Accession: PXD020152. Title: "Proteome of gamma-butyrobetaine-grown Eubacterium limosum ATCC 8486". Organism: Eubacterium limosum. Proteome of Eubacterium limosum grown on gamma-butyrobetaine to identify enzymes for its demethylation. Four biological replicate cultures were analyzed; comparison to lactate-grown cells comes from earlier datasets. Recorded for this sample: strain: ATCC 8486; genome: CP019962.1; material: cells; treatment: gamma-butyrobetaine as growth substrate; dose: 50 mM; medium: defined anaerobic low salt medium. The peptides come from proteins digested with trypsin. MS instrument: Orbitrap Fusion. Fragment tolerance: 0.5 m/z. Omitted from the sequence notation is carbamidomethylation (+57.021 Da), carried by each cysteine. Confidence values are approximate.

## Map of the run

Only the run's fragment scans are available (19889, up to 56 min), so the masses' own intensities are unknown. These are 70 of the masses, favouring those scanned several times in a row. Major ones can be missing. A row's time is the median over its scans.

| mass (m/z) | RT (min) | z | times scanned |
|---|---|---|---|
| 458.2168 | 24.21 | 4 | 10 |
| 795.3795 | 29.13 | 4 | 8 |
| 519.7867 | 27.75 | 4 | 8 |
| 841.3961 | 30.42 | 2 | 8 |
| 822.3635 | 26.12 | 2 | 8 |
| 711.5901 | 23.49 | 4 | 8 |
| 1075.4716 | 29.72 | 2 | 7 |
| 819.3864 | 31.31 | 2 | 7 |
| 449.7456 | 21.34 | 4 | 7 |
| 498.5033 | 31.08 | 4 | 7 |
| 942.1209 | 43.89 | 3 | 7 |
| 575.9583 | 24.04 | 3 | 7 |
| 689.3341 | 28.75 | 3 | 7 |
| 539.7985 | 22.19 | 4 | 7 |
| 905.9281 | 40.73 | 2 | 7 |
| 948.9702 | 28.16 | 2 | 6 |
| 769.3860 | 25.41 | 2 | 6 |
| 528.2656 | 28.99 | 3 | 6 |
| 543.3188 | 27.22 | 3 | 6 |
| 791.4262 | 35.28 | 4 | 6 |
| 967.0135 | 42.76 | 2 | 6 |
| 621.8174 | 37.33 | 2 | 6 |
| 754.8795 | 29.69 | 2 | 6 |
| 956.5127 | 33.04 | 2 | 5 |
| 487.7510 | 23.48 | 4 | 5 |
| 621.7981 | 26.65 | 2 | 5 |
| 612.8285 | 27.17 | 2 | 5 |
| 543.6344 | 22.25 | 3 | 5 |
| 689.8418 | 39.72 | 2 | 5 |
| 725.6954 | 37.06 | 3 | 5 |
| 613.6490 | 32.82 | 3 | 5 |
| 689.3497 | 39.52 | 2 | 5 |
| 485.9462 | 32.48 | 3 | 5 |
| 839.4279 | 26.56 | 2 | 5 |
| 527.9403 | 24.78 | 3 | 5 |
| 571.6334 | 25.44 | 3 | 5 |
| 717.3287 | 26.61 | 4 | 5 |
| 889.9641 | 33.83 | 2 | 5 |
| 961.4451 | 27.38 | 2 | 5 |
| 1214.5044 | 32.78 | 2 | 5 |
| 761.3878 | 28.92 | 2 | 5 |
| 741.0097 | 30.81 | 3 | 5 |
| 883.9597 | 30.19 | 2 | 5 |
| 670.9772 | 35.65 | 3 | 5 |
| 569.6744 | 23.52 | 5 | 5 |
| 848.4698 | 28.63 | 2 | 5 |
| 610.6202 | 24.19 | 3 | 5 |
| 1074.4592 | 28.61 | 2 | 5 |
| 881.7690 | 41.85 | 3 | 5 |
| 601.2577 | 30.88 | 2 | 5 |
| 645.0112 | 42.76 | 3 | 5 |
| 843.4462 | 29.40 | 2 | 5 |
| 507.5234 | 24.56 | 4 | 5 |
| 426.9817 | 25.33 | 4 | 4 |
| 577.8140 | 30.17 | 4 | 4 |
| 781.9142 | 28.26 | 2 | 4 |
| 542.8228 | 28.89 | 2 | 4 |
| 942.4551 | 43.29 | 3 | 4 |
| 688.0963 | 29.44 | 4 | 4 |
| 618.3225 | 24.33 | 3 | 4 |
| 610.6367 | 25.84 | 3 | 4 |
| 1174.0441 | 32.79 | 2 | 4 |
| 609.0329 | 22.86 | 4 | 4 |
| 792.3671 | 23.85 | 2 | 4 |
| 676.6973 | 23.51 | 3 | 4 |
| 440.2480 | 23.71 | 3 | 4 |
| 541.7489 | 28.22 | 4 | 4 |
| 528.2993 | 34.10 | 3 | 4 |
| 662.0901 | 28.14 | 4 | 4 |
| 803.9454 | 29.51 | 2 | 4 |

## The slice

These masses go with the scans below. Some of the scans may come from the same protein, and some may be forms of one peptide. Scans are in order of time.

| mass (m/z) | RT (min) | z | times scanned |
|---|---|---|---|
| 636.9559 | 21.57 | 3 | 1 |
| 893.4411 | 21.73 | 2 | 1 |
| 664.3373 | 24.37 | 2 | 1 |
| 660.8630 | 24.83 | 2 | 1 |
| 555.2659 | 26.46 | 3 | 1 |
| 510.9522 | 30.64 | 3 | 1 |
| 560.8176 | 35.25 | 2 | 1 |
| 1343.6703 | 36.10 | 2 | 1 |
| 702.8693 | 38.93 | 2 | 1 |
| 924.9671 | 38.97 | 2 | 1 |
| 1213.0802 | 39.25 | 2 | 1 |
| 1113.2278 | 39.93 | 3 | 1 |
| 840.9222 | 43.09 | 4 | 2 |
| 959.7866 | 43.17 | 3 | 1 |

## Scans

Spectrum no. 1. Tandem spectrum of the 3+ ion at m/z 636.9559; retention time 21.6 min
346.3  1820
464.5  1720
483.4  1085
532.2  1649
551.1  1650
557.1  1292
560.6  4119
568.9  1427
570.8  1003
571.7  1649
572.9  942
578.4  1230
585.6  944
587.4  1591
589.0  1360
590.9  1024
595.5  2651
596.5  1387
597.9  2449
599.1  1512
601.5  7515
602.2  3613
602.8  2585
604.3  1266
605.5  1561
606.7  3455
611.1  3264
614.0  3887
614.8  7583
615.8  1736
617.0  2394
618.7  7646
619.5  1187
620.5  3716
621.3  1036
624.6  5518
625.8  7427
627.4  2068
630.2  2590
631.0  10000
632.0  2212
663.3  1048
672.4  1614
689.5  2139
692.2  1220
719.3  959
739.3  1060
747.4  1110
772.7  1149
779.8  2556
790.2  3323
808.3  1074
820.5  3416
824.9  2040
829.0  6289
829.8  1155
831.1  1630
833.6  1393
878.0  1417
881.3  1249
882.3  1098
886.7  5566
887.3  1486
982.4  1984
What each peak is: y(4) = 532.2, y(7) = 881.3, y(8) = 982.4, y(9)++ = 560.6, y(14)++ = 829.0, y(15)++ = 886.7, b(6)++ = 346.3, b(7) = 790.2, b(8)++ = 464.5, b(11)++ = 624.6, b(12)++ = 689.5, b(14)++ = 833.6, precursor-H2O+++ = 631.0
Leading candidate: HDVMAHVHTYGEQCPK (prob. 0.99)
Source protein: Adenylosuccinate lyase (purB, A0AAC9QVI5)

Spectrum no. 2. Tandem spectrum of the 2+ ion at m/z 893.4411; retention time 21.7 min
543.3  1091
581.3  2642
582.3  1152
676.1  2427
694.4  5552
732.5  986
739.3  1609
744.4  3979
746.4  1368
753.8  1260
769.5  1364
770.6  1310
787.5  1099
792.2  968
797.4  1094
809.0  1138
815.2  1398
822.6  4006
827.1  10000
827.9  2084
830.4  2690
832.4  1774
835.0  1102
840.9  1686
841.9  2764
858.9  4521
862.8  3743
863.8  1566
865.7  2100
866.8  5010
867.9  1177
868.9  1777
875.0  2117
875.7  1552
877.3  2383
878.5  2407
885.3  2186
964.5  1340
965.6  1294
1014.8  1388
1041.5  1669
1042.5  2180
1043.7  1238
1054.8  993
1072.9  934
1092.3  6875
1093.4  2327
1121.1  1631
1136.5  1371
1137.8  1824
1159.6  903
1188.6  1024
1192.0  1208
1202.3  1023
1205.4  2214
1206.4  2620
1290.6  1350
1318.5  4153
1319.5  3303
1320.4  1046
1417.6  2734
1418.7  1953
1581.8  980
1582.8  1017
What each peak is: y(6) = 744.4, y(9) = 1092.3, y(10) = 1205.4, y(11) = 1318.5, y(12) = 1417.6, b(6) = 581.3, b(7) = 694.4, b(8) = 822.6, b(10) = 1042.5, b(14) = 1581.8, b(6) 13C = 582.3, y(9) 13C = 1093.4, y(11) 13C = 1319.5, b(14) 13C = 1582.8
Leading candidate: GTPIVLIQGYFDNYAD (prob. 0.99)
Source protein: F420-0--gamma-glutamyl ligase (B2M23_04005, A0AAC9QS91)

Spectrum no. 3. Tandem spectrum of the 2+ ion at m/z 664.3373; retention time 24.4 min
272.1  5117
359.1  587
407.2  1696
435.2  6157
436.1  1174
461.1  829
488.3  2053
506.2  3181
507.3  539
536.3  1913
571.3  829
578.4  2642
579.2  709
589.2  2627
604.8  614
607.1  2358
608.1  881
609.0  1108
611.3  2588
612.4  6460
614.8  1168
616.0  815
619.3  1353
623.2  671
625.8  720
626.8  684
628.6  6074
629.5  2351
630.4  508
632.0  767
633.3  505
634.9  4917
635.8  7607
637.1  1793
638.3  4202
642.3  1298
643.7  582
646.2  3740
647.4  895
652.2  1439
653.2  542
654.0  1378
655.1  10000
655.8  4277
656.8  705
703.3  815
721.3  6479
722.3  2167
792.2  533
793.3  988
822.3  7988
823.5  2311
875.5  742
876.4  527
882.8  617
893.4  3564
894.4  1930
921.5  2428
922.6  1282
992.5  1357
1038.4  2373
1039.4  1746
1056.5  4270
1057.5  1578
What each peak is: y(2) = 272.1, y(3) = 435.2, y(4) = 536.3, y(6) = 721.3, y(7) = 822.3, y(8) = 921.5, y(9) = 992.5, y(10)++ = 578.4, b(4) = 407.2, b(5) = 506.2, b(9) = 893.4, b(10) = 1056.5, y(6)-H2O = 703.3, b(6)-H2O = 589.2, b(9)-H2O = 875.5, b(10)-H2O = 1038.4, precursor-H2O++ = 655.1, y(3) 13C = 436.1, b(5) 13C = 507.3, y(6) 13C = 722.3, y(7) 13C = 823.5, b(9) 13C = 894.4, y(8) 13C = 922.6, b(10) 13C = 1057.5
Leading candidate: ATYAVTGQTYPR (prob. 0.99)
Source protein: Adenylosuccinate lyase (purB, A0AAC9QVI5)

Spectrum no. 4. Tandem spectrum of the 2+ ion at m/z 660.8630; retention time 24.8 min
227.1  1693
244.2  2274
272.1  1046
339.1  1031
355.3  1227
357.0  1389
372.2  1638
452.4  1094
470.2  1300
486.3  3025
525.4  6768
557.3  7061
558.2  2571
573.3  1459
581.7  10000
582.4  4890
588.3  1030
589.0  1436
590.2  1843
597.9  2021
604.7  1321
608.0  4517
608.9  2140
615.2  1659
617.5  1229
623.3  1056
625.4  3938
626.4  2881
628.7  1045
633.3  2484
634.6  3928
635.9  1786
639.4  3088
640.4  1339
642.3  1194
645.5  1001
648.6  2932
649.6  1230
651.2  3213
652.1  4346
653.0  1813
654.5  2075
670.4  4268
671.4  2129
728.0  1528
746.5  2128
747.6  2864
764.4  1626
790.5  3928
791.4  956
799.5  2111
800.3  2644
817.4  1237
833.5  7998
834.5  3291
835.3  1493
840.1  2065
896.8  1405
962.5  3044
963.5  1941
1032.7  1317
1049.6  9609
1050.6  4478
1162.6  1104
What each peak is: y(3) = 372.2, y(4) = 486.3, y(5) = 557.3, y(6) = 670.4, y(7) = 833.5, y(8) = 962.5, y(9) = 1049.6, y(9)++ = 525.4, y(10) = 1162.6, y(10)++ = 581.7, y(11)++ = 617.5, b(3) = 272.1, b(7) = 764.4, y(2)-NH3 = 227.1, b(5)-H2O = 470.2, b(6)-H2O = 633.3, b(8)-H2O = 817.4, a(6) = 623.3, y(2) or a(3) = 244.2, precursor-H2O++ = 652.1, y(5) 13C = 558.2, y(6) 13C = 671.4, y(7) 13C = 834.5, y(8) 13C = 963.5, y(9) 13C = 1050.6
Leading candidate: SAISEYIANKPK (prob. 0.99)
Source protein: F420-0--gamma-glutamyl ligase (B2M23_04005, A0AAC9QS91)

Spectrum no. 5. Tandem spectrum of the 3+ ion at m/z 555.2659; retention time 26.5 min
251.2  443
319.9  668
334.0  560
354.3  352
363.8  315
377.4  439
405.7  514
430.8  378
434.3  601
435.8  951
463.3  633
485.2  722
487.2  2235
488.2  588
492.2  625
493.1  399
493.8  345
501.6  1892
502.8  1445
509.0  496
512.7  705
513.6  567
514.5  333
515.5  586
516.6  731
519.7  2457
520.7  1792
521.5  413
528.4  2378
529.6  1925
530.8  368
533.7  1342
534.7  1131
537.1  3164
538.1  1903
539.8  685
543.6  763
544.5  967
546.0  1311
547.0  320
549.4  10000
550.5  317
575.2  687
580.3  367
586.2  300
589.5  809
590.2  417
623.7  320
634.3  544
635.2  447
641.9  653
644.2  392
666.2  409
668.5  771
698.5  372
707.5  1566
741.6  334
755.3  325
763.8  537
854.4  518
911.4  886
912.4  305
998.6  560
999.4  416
What each peak is: y(4) = 487.2, y(5) = 634.3, y(7) = 854.4, y(8) = 911.4, y(9) = 998.6, y(11)++ = 641.9, y(12)++ = 707.5, b(2) = 251.2, b(5) = 666.2, b(7)++ = 405.7, b(8)++ = 434.3, b(10)++ = 589.5, precursor-H2O+++ = 549.4, y(4) 13C = 488.2, y(8) 13C = 912.4, y(9) 13C = 999.4
Leading candidate: HLMFHSGGYFPQSR (prob. 0.99)
Source protein: Beta-lactamase-related domain-containing protein (B2M23_00515, A0AAC9W1Q7)

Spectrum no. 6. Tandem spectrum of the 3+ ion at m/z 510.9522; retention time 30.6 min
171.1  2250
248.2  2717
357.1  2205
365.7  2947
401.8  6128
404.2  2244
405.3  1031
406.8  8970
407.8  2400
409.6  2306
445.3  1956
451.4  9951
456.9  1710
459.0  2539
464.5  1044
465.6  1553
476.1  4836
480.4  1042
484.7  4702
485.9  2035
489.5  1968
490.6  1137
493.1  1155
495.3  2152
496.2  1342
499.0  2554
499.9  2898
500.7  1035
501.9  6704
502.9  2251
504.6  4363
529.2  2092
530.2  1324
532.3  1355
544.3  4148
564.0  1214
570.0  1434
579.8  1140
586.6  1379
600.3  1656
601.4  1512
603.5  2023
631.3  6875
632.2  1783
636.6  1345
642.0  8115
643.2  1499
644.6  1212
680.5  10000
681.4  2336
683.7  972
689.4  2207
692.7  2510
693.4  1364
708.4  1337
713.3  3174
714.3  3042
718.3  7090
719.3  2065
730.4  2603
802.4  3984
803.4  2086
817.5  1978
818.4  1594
What each peak is: y(2) = 248.2, y(4) = 404.2, y(5) = 532.3, y(6) = 603.5, y(7) = 718.3, y(8) = 817.5, y(12)++ = 586.6, y(14)++ = 680.5, b(2) = 171.1, b(6) = 529.2, b(7) = 600.3, b(8) = 713.3, b(8)++ = 357.1, b(9)++ = 406.8, b(10)++ = 464.5, b(11)++ = 499.9, b(12)++ = 564.0, b(14)++ = 642.0, b(15)++ = 692.7, precursor-H2O+++ = 504.6, y(7) 13C = 719.3
Leading candidate: AVGMAVAIVDAQGVTK with an M+1 precursor (prob. 0.99)
Source protein: Beta-lactamase-related domain-containing protein (B2M23_00515, A0AAC9W1Q7)

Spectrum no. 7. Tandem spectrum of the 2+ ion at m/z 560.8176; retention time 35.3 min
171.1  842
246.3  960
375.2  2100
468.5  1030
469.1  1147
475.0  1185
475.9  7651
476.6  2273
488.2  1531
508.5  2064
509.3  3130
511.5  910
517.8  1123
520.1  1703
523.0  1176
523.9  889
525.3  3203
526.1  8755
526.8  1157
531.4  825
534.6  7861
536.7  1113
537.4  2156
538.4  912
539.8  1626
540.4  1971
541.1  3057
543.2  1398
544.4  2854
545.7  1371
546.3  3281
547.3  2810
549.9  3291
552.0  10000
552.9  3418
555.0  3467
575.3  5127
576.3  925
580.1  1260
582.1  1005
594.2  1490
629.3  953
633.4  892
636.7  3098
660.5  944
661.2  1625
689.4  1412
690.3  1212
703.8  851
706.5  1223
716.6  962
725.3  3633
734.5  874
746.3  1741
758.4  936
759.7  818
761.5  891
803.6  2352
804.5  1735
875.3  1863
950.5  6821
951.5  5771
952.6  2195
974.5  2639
What each peak is: y(2) = 246.3, y(3) = 375.2, y(4) = 488.2, y(5) = 575.3, y(7) = 803.6, y(8) = 950.5, y(8)++ = 475.9, b(2) = 171.1, b(5) = 546.3, b(6) = 633.4, b(7) = 746.3, b(9) = 974.5, precursor-H2O++ = 552.0, y(5) 13C = 576.3
Leading candidate: GIFDLSLEVK (prob. 0.99)
Source protein: ABC transporter ATP-binding protein (B2M23_06755, A0AAC9QT97)

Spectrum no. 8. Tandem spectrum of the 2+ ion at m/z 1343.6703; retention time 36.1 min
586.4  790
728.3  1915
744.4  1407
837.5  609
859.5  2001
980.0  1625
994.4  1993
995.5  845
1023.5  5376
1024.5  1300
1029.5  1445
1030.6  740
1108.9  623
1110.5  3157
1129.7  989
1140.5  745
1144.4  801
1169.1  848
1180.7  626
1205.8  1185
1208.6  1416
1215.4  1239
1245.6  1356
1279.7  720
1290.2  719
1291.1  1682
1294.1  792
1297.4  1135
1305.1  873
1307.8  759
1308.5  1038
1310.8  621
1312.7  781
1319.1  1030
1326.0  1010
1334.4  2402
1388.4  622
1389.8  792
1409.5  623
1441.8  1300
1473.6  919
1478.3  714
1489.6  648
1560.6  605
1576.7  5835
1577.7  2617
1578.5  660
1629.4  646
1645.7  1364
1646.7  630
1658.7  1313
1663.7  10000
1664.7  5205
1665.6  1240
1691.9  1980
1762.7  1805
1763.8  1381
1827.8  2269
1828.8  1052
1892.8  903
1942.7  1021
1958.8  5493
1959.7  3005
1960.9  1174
What each peak is: y(5) = 586.4, y(7) = 744.4, y(8) = 859.5, y(10) = 1029.5, y(11) = 1144.4, y(12) = 1245.6, y(15) = 1576.7, y(16) = 1663.7, y(17) = 1762.7, y(19) = 1958.8, y(19)++ = 980.0, y(22)++ = 1129.7, b(6) = 728.3, b(9) = 1023.5, b(10) = 1110.5, b(13) = 1441.8, b(17) = 1827.8, y(16)-H2O = 1645.7, b(9) 13C = 1024.5, y(10) 13C = 1030.6, y(15) 13C = 1577.7, y(16) 13C = 1664.7, y(17) 13C = 1763.8, b(17) 13C = 1828.8, y(19) 13C = 1959.7
Leading candidate: IWELADPVVSPAYTDGLN(+0.98)GTPNEVK (prob. 0.90)
Source protein: F420-0--gamma-glutamyl ligase (B2M23_04005, A0AAC9QS91)

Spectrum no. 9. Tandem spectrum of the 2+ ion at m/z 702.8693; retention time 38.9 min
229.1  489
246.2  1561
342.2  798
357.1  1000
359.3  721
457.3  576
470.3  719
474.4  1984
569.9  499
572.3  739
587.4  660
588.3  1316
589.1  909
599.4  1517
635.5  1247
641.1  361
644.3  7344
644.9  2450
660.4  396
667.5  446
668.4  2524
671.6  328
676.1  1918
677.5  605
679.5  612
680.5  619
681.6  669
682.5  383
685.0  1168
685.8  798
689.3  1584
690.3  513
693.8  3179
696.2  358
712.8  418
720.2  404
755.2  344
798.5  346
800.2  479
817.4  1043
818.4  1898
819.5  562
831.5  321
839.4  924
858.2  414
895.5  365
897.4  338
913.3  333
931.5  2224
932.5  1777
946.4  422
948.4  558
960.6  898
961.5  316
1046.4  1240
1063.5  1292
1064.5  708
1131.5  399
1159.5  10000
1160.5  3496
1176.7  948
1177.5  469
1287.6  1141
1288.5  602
What each peak is: y(2) = 246.2, y(3) = 359.3, y(4) = 474.4, y(5) = 587.4, y(7) = 817.4, y(8) = 948.4, y(9) = 1063.5, y(10) = 1176.7, b(5) = 588.3, b(6) = 689.3, b(7) = 818.4, b(8) = 931.5, b(9) = 1046.4, b(10) = 1159.5, b(11) = 1287.6, b(11)++ = 644.3, a(10) = 1131.5, precursor-H2O++ = 693.8, b(6) 13C = 690.3, b(7) 13C = 819.5, y(9) 13C = 1064.5, b(10) 13C = 1160.5, y(10) 13C = 1177.5, b(11) 13C = 1288.5
Leading candidate: DLLDMTEIDLKV (prob. 0.99)
Source protein: Adenylosuccinate lyase (purB, A0AAC9QVI5)

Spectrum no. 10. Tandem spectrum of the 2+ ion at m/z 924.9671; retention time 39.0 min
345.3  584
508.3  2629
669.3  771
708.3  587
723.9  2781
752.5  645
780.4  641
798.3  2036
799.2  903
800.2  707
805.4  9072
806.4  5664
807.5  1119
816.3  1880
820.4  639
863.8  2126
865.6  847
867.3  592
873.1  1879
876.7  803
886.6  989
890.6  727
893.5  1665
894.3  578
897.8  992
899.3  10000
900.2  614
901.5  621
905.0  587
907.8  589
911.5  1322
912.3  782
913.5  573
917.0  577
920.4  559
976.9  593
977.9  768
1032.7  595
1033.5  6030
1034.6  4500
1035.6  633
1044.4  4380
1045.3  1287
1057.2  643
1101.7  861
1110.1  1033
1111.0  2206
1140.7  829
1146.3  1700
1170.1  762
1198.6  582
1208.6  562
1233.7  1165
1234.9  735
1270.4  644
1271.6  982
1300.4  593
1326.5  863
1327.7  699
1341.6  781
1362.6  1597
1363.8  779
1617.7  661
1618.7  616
What each peak is: y(3) = 345.3, y(4) = 508.3, y(6) = 708.3, y(7) = 805.4, y(8) = 920.4, y(9) = 1033.5, y(11) = 1233.7, y(12) = 1362.6, b(7) = 816.3, b(9) = 1044.4, b(12) = 1341.6, b(14) = 1617.7, b(7)-H2O = 798.3, b(8)-H2O = 911.5, b(7)-H2O 13C = 799.2, y(7) 13C = 806.4, b(8)-H2O 13C = 912.3, y(9) 13C = 1034.6, b(9) 13C = 1045.3, y(11) 13C = 1234.9, y(12) 13C = 1363.8, b(14) 13C = 1618.7
Leading candidate: EEDIESILDPSLYIGR (prob. 0.99)
Source protein: Adenylosuccinate lyase (purB, A0AAC9QVI5)

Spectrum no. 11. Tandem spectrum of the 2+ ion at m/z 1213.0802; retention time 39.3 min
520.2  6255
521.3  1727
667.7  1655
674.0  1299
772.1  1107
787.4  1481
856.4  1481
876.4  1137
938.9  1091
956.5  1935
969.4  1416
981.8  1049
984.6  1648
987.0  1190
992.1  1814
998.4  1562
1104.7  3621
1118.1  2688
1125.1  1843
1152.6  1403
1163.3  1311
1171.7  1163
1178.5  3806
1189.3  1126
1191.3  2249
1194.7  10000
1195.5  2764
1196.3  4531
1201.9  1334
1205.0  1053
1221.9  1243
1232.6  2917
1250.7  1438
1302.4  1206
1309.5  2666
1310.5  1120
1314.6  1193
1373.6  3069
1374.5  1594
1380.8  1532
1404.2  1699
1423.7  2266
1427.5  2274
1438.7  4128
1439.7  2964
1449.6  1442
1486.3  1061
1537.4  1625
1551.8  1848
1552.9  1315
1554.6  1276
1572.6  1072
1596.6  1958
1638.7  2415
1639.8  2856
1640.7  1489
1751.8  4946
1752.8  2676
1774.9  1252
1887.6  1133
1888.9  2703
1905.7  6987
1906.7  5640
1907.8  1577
What each peak is: y(4) = 520.2, y(8) = 998.4, y(10) = 1194.7, y(11) = 1309.5, y(12) = 1438.7, y(13) = 1551.8, y(14) = 1638.7, y(15) = 1751.8, y(15)++ = 876.4, b(6) = 674.0, b(7) = 787.4, b(13) = 1427.5, b(17) = 1905.7, b(8)-H2O = 856.4, b(9)-H2O = 969.4, b(17)-NH3 = 1888.9, y(4) 13C = 521.3, y(12) 13C = 1439.7, y(13) 13C = 1552.9, y(14) 13C = 1639.8, y(15) 13C = 1752.8, b(17) 13C = 1906.7
Leading candidate: MQEDGILSIEDPVSDYIPEFK (prob. 0.90)
Source protein: Beta-lactamase-related domain-containing protein (B2M23_00515, A0AAC9W1Q7)

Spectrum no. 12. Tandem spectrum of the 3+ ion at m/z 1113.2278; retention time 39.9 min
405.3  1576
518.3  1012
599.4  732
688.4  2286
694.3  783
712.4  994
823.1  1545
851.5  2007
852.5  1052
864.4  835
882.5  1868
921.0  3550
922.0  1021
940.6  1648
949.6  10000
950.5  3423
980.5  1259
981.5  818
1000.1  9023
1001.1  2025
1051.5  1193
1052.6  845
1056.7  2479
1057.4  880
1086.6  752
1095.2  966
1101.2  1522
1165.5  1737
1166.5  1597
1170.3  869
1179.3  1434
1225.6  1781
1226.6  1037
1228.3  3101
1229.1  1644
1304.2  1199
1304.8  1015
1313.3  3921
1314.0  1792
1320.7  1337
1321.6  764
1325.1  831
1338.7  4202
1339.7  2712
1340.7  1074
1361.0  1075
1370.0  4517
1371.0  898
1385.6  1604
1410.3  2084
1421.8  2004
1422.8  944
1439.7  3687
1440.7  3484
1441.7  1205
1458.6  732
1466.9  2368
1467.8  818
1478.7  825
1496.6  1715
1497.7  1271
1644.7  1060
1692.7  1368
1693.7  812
What each peak is: y(4) = 405.3, y(5) = 518.3, y(7) = 688.4, y(8) = 851.5, y(9) = 980.5, y(10) = 1051.5, y(11) = 1165.5, y(13) = 1385.6, y(16) = 1644.7, y(16)++ = 823.1, y(18)++ = 921.0, y(19)++ = 949.6, y(20)++ = 1000.1, y(21)++ = 1056.7, y(24)++ = 1228.3, y(26)++ = 1313.3, y(27)++ = 1370.0, b(7) = 599.4, b(8) = 712.4, b(10) = 882.5, b(13) = 1225.6, b(14) = 1338.7, b(15) = 1439.7, b(23)++ = 1086.6, b(25)++ = 1179.3, b(27)++ = 1325.1, b(30)++ = 1466.9, y(26)-H2O++ = 1304.2, b(8)-H2O = 694.3, b(14)-H2O = 1320.7, b(15)-H2O = 1421.8, b(16)-H2O = 1478.7, b(29)++ or y(28)-H2O++ = 1410.3, y(8) 13C = 852.5, y(9) 13C = 981.5, y(10) 13C = 1052.6, y(11) 13C = 1166.5, b(13) 13C = 1226.6, b(14) 13C = 1339.7, b(15)-H2O 13C = 1422.8, b(15) 13C = 1440.7
Leading candidate: AAGAQTVLGLDDLLTGPVDGSGYNAEYGLLGSNK with an M+1 precursor (prob. 0.99)
Source protein: F420-0--gamma-glutamyl ligase (B2M23_04005, A0AAC9QS91)

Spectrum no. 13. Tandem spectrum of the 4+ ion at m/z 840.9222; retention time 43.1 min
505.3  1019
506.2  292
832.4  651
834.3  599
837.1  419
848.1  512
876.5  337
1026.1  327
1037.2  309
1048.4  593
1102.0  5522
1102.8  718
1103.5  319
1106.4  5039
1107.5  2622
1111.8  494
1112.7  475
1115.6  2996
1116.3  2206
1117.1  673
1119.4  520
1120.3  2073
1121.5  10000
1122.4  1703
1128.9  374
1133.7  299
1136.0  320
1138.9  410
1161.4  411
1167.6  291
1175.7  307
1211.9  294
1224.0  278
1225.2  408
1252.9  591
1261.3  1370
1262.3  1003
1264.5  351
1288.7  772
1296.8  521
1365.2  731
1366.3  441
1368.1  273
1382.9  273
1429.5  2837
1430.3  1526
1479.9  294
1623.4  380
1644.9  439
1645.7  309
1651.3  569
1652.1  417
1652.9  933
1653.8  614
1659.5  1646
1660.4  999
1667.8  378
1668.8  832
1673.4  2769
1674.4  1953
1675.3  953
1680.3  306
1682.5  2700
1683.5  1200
What each peak is: y(22)++ = 1175.7, b(17)++ = 848.1, b(18)++ = 876.5, b(21)++ = 1026.1
Leading candidate: IVVDTVAAELGLDEAVVGDLAYNAELAQEGCR (prob. 0.60)
Source protein: Beta-lactamase-related domain-containing protein (B2M23_00515, A0AAC9W1Q7), if the peptide is right

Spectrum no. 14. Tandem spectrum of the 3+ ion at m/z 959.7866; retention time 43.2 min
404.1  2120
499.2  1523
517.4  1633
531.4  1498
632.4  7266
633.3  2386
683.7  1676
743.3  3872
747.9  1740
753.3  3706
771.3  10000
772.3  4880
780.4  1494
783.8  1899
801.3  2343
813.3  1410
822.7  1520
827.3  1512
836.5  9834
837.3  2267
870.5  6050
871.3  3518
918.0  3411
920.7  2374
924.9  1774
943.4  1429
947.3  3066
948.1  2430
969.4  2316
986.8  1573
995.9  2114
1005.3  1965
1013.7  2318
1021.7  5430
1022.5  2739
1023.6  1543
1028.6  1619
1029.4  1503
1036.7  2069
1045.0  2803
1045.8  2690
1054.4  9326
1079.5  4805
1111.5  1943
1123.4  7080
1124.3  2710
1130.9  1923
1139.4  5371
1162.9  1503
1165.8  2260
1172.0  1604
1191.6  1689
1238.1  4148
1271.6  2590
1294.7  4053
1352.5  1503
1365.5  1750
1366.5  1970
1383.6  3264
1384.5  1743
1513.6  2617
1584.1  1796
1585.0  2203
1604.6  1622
What each peak is: y(4) = 517.4, y(5) = 632.4, y(7) = 836.5, y(9) = 1079.5, y(11) = 1294.7, y(19)++ = 1054.4, y(21)++ = 1139.4, b(8) = 771.3, b(9) = 870.5, b(10) = 969.4, b(14) = 1383.6, b(20)++ = 1021.7, b(22)++ = 1123.4, b(24)++ = 1238.1, b(26)++ = 1352.5, b(8)-H2O = 753.3, b(14)-H2O++ or y(12)++ = 683.7, y(13)++ or b(15)-H2O++ = 747.9, y(5) 13C = 633.3, b(8) 13C = 772.3, y(7) 13C = 837.3, b(9) 13C = 871.3, b(14) 13C = 1384.5
Leading candidate: EGDDLAGIVVDSVLEASQNEGFDLNDR (prob. 0.99)
Source protein: F420-0--gamma-glutamyl ligase (B2M23_04005, A0AAC9QS91)

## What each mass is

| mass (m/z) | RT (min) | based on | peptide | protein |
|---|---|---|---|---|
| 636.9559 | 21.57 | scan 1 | HDVMAHVHTYGEQCPK | purB |
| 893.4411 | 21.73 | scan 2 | GTPIVLIQGYFDNYAD | F420-0--gamma-glutamyl ligase (A0AAC9QS91) |
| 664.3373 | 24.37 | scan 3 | ATYAVTGQTYPR | purB |
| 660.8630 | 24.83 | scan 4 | SAISEYIANKPK | F420-0--gamma-glutamyl ligase (A0AAC9QS91) |
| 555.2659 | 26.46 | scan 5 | HLMFHSGGYFPQSR | Beta-lactamase-related domain-containing protein (A0AAC9W1Q7) |
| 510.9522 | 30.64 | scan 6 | AVGMAVAIVDAQGVTK with an M+1 precursor | Beta-lactamase-related domain-containing protein (A0AAC9W1Q7) |
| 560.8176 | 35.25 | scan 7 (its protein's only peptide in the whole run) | GIFDLSLEVK | ABC transporter ATP-binding protein (A0AAC9QT97) (rests on one peptide) |
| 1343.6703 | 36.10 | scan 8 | IWELADPVVSPAYTDGLN(+0.98)GTPNEVK | F420-0--gamma-glutamyl ligase (A0AAC9QS91) |
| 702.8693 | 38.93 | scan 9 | DLLDMTEIDLKV | purB |
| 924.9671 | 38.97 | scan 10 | EEDIESILDPSLYIGR | purB |
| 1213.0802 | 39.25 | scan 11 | MQEDGILSIEDPVSDYIPEFK | Beta-lactamase-related domain-containing protein (A0AAC9W1Q7) |
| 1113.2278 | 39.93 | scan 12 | AAGAQTVLGLDDLLTGPVDGSGYNAEYGLLGSNK with an M+1 precursor | F420-0--gamma-glutamyl ligase (A0AAC9QS91) |
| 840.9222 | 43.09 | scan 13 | IVVDTVAAELGLDEAVVGDLAYNAELAQEGCR (uncertain) | Beta-lactamase-related domain-containing protein (A0AAC9W1Q7), if the peptide is right |
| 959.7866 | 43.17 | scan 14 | EGDDLAGIVVDSVLEASQNEGFDLNDR | F420-0--gamma-glutamyl ligase (A0AAC9QS91) |

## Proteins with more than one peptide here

- Scans 1, 3, 9 and 10: 4 peptides of Adenylosuccinate lyase (purB, A0AAC9QVI5). These scans cover residues 78-93, 226-237, 429-444 and 466-477 of its 477 residues.
- Scans 2, 4, 8, 12 and 14: 5 peptides of F420-0--gamma-glutamyl ligase (B2M23_04005, A0AAC9QS91). These scans cover residues 19-45, 211-244, 293-317, 336-347 and 382-397 of its 397 residues.
- Scans 5, 6 and 11: 3 peptides of Beta-lactamase-related domain-containing protein (B2M23_00515, A0AAC9W1Q7). These scans cover residues 20-35, 74-94 and 106-119 of its 464 residues. Scan 13 may belong here too.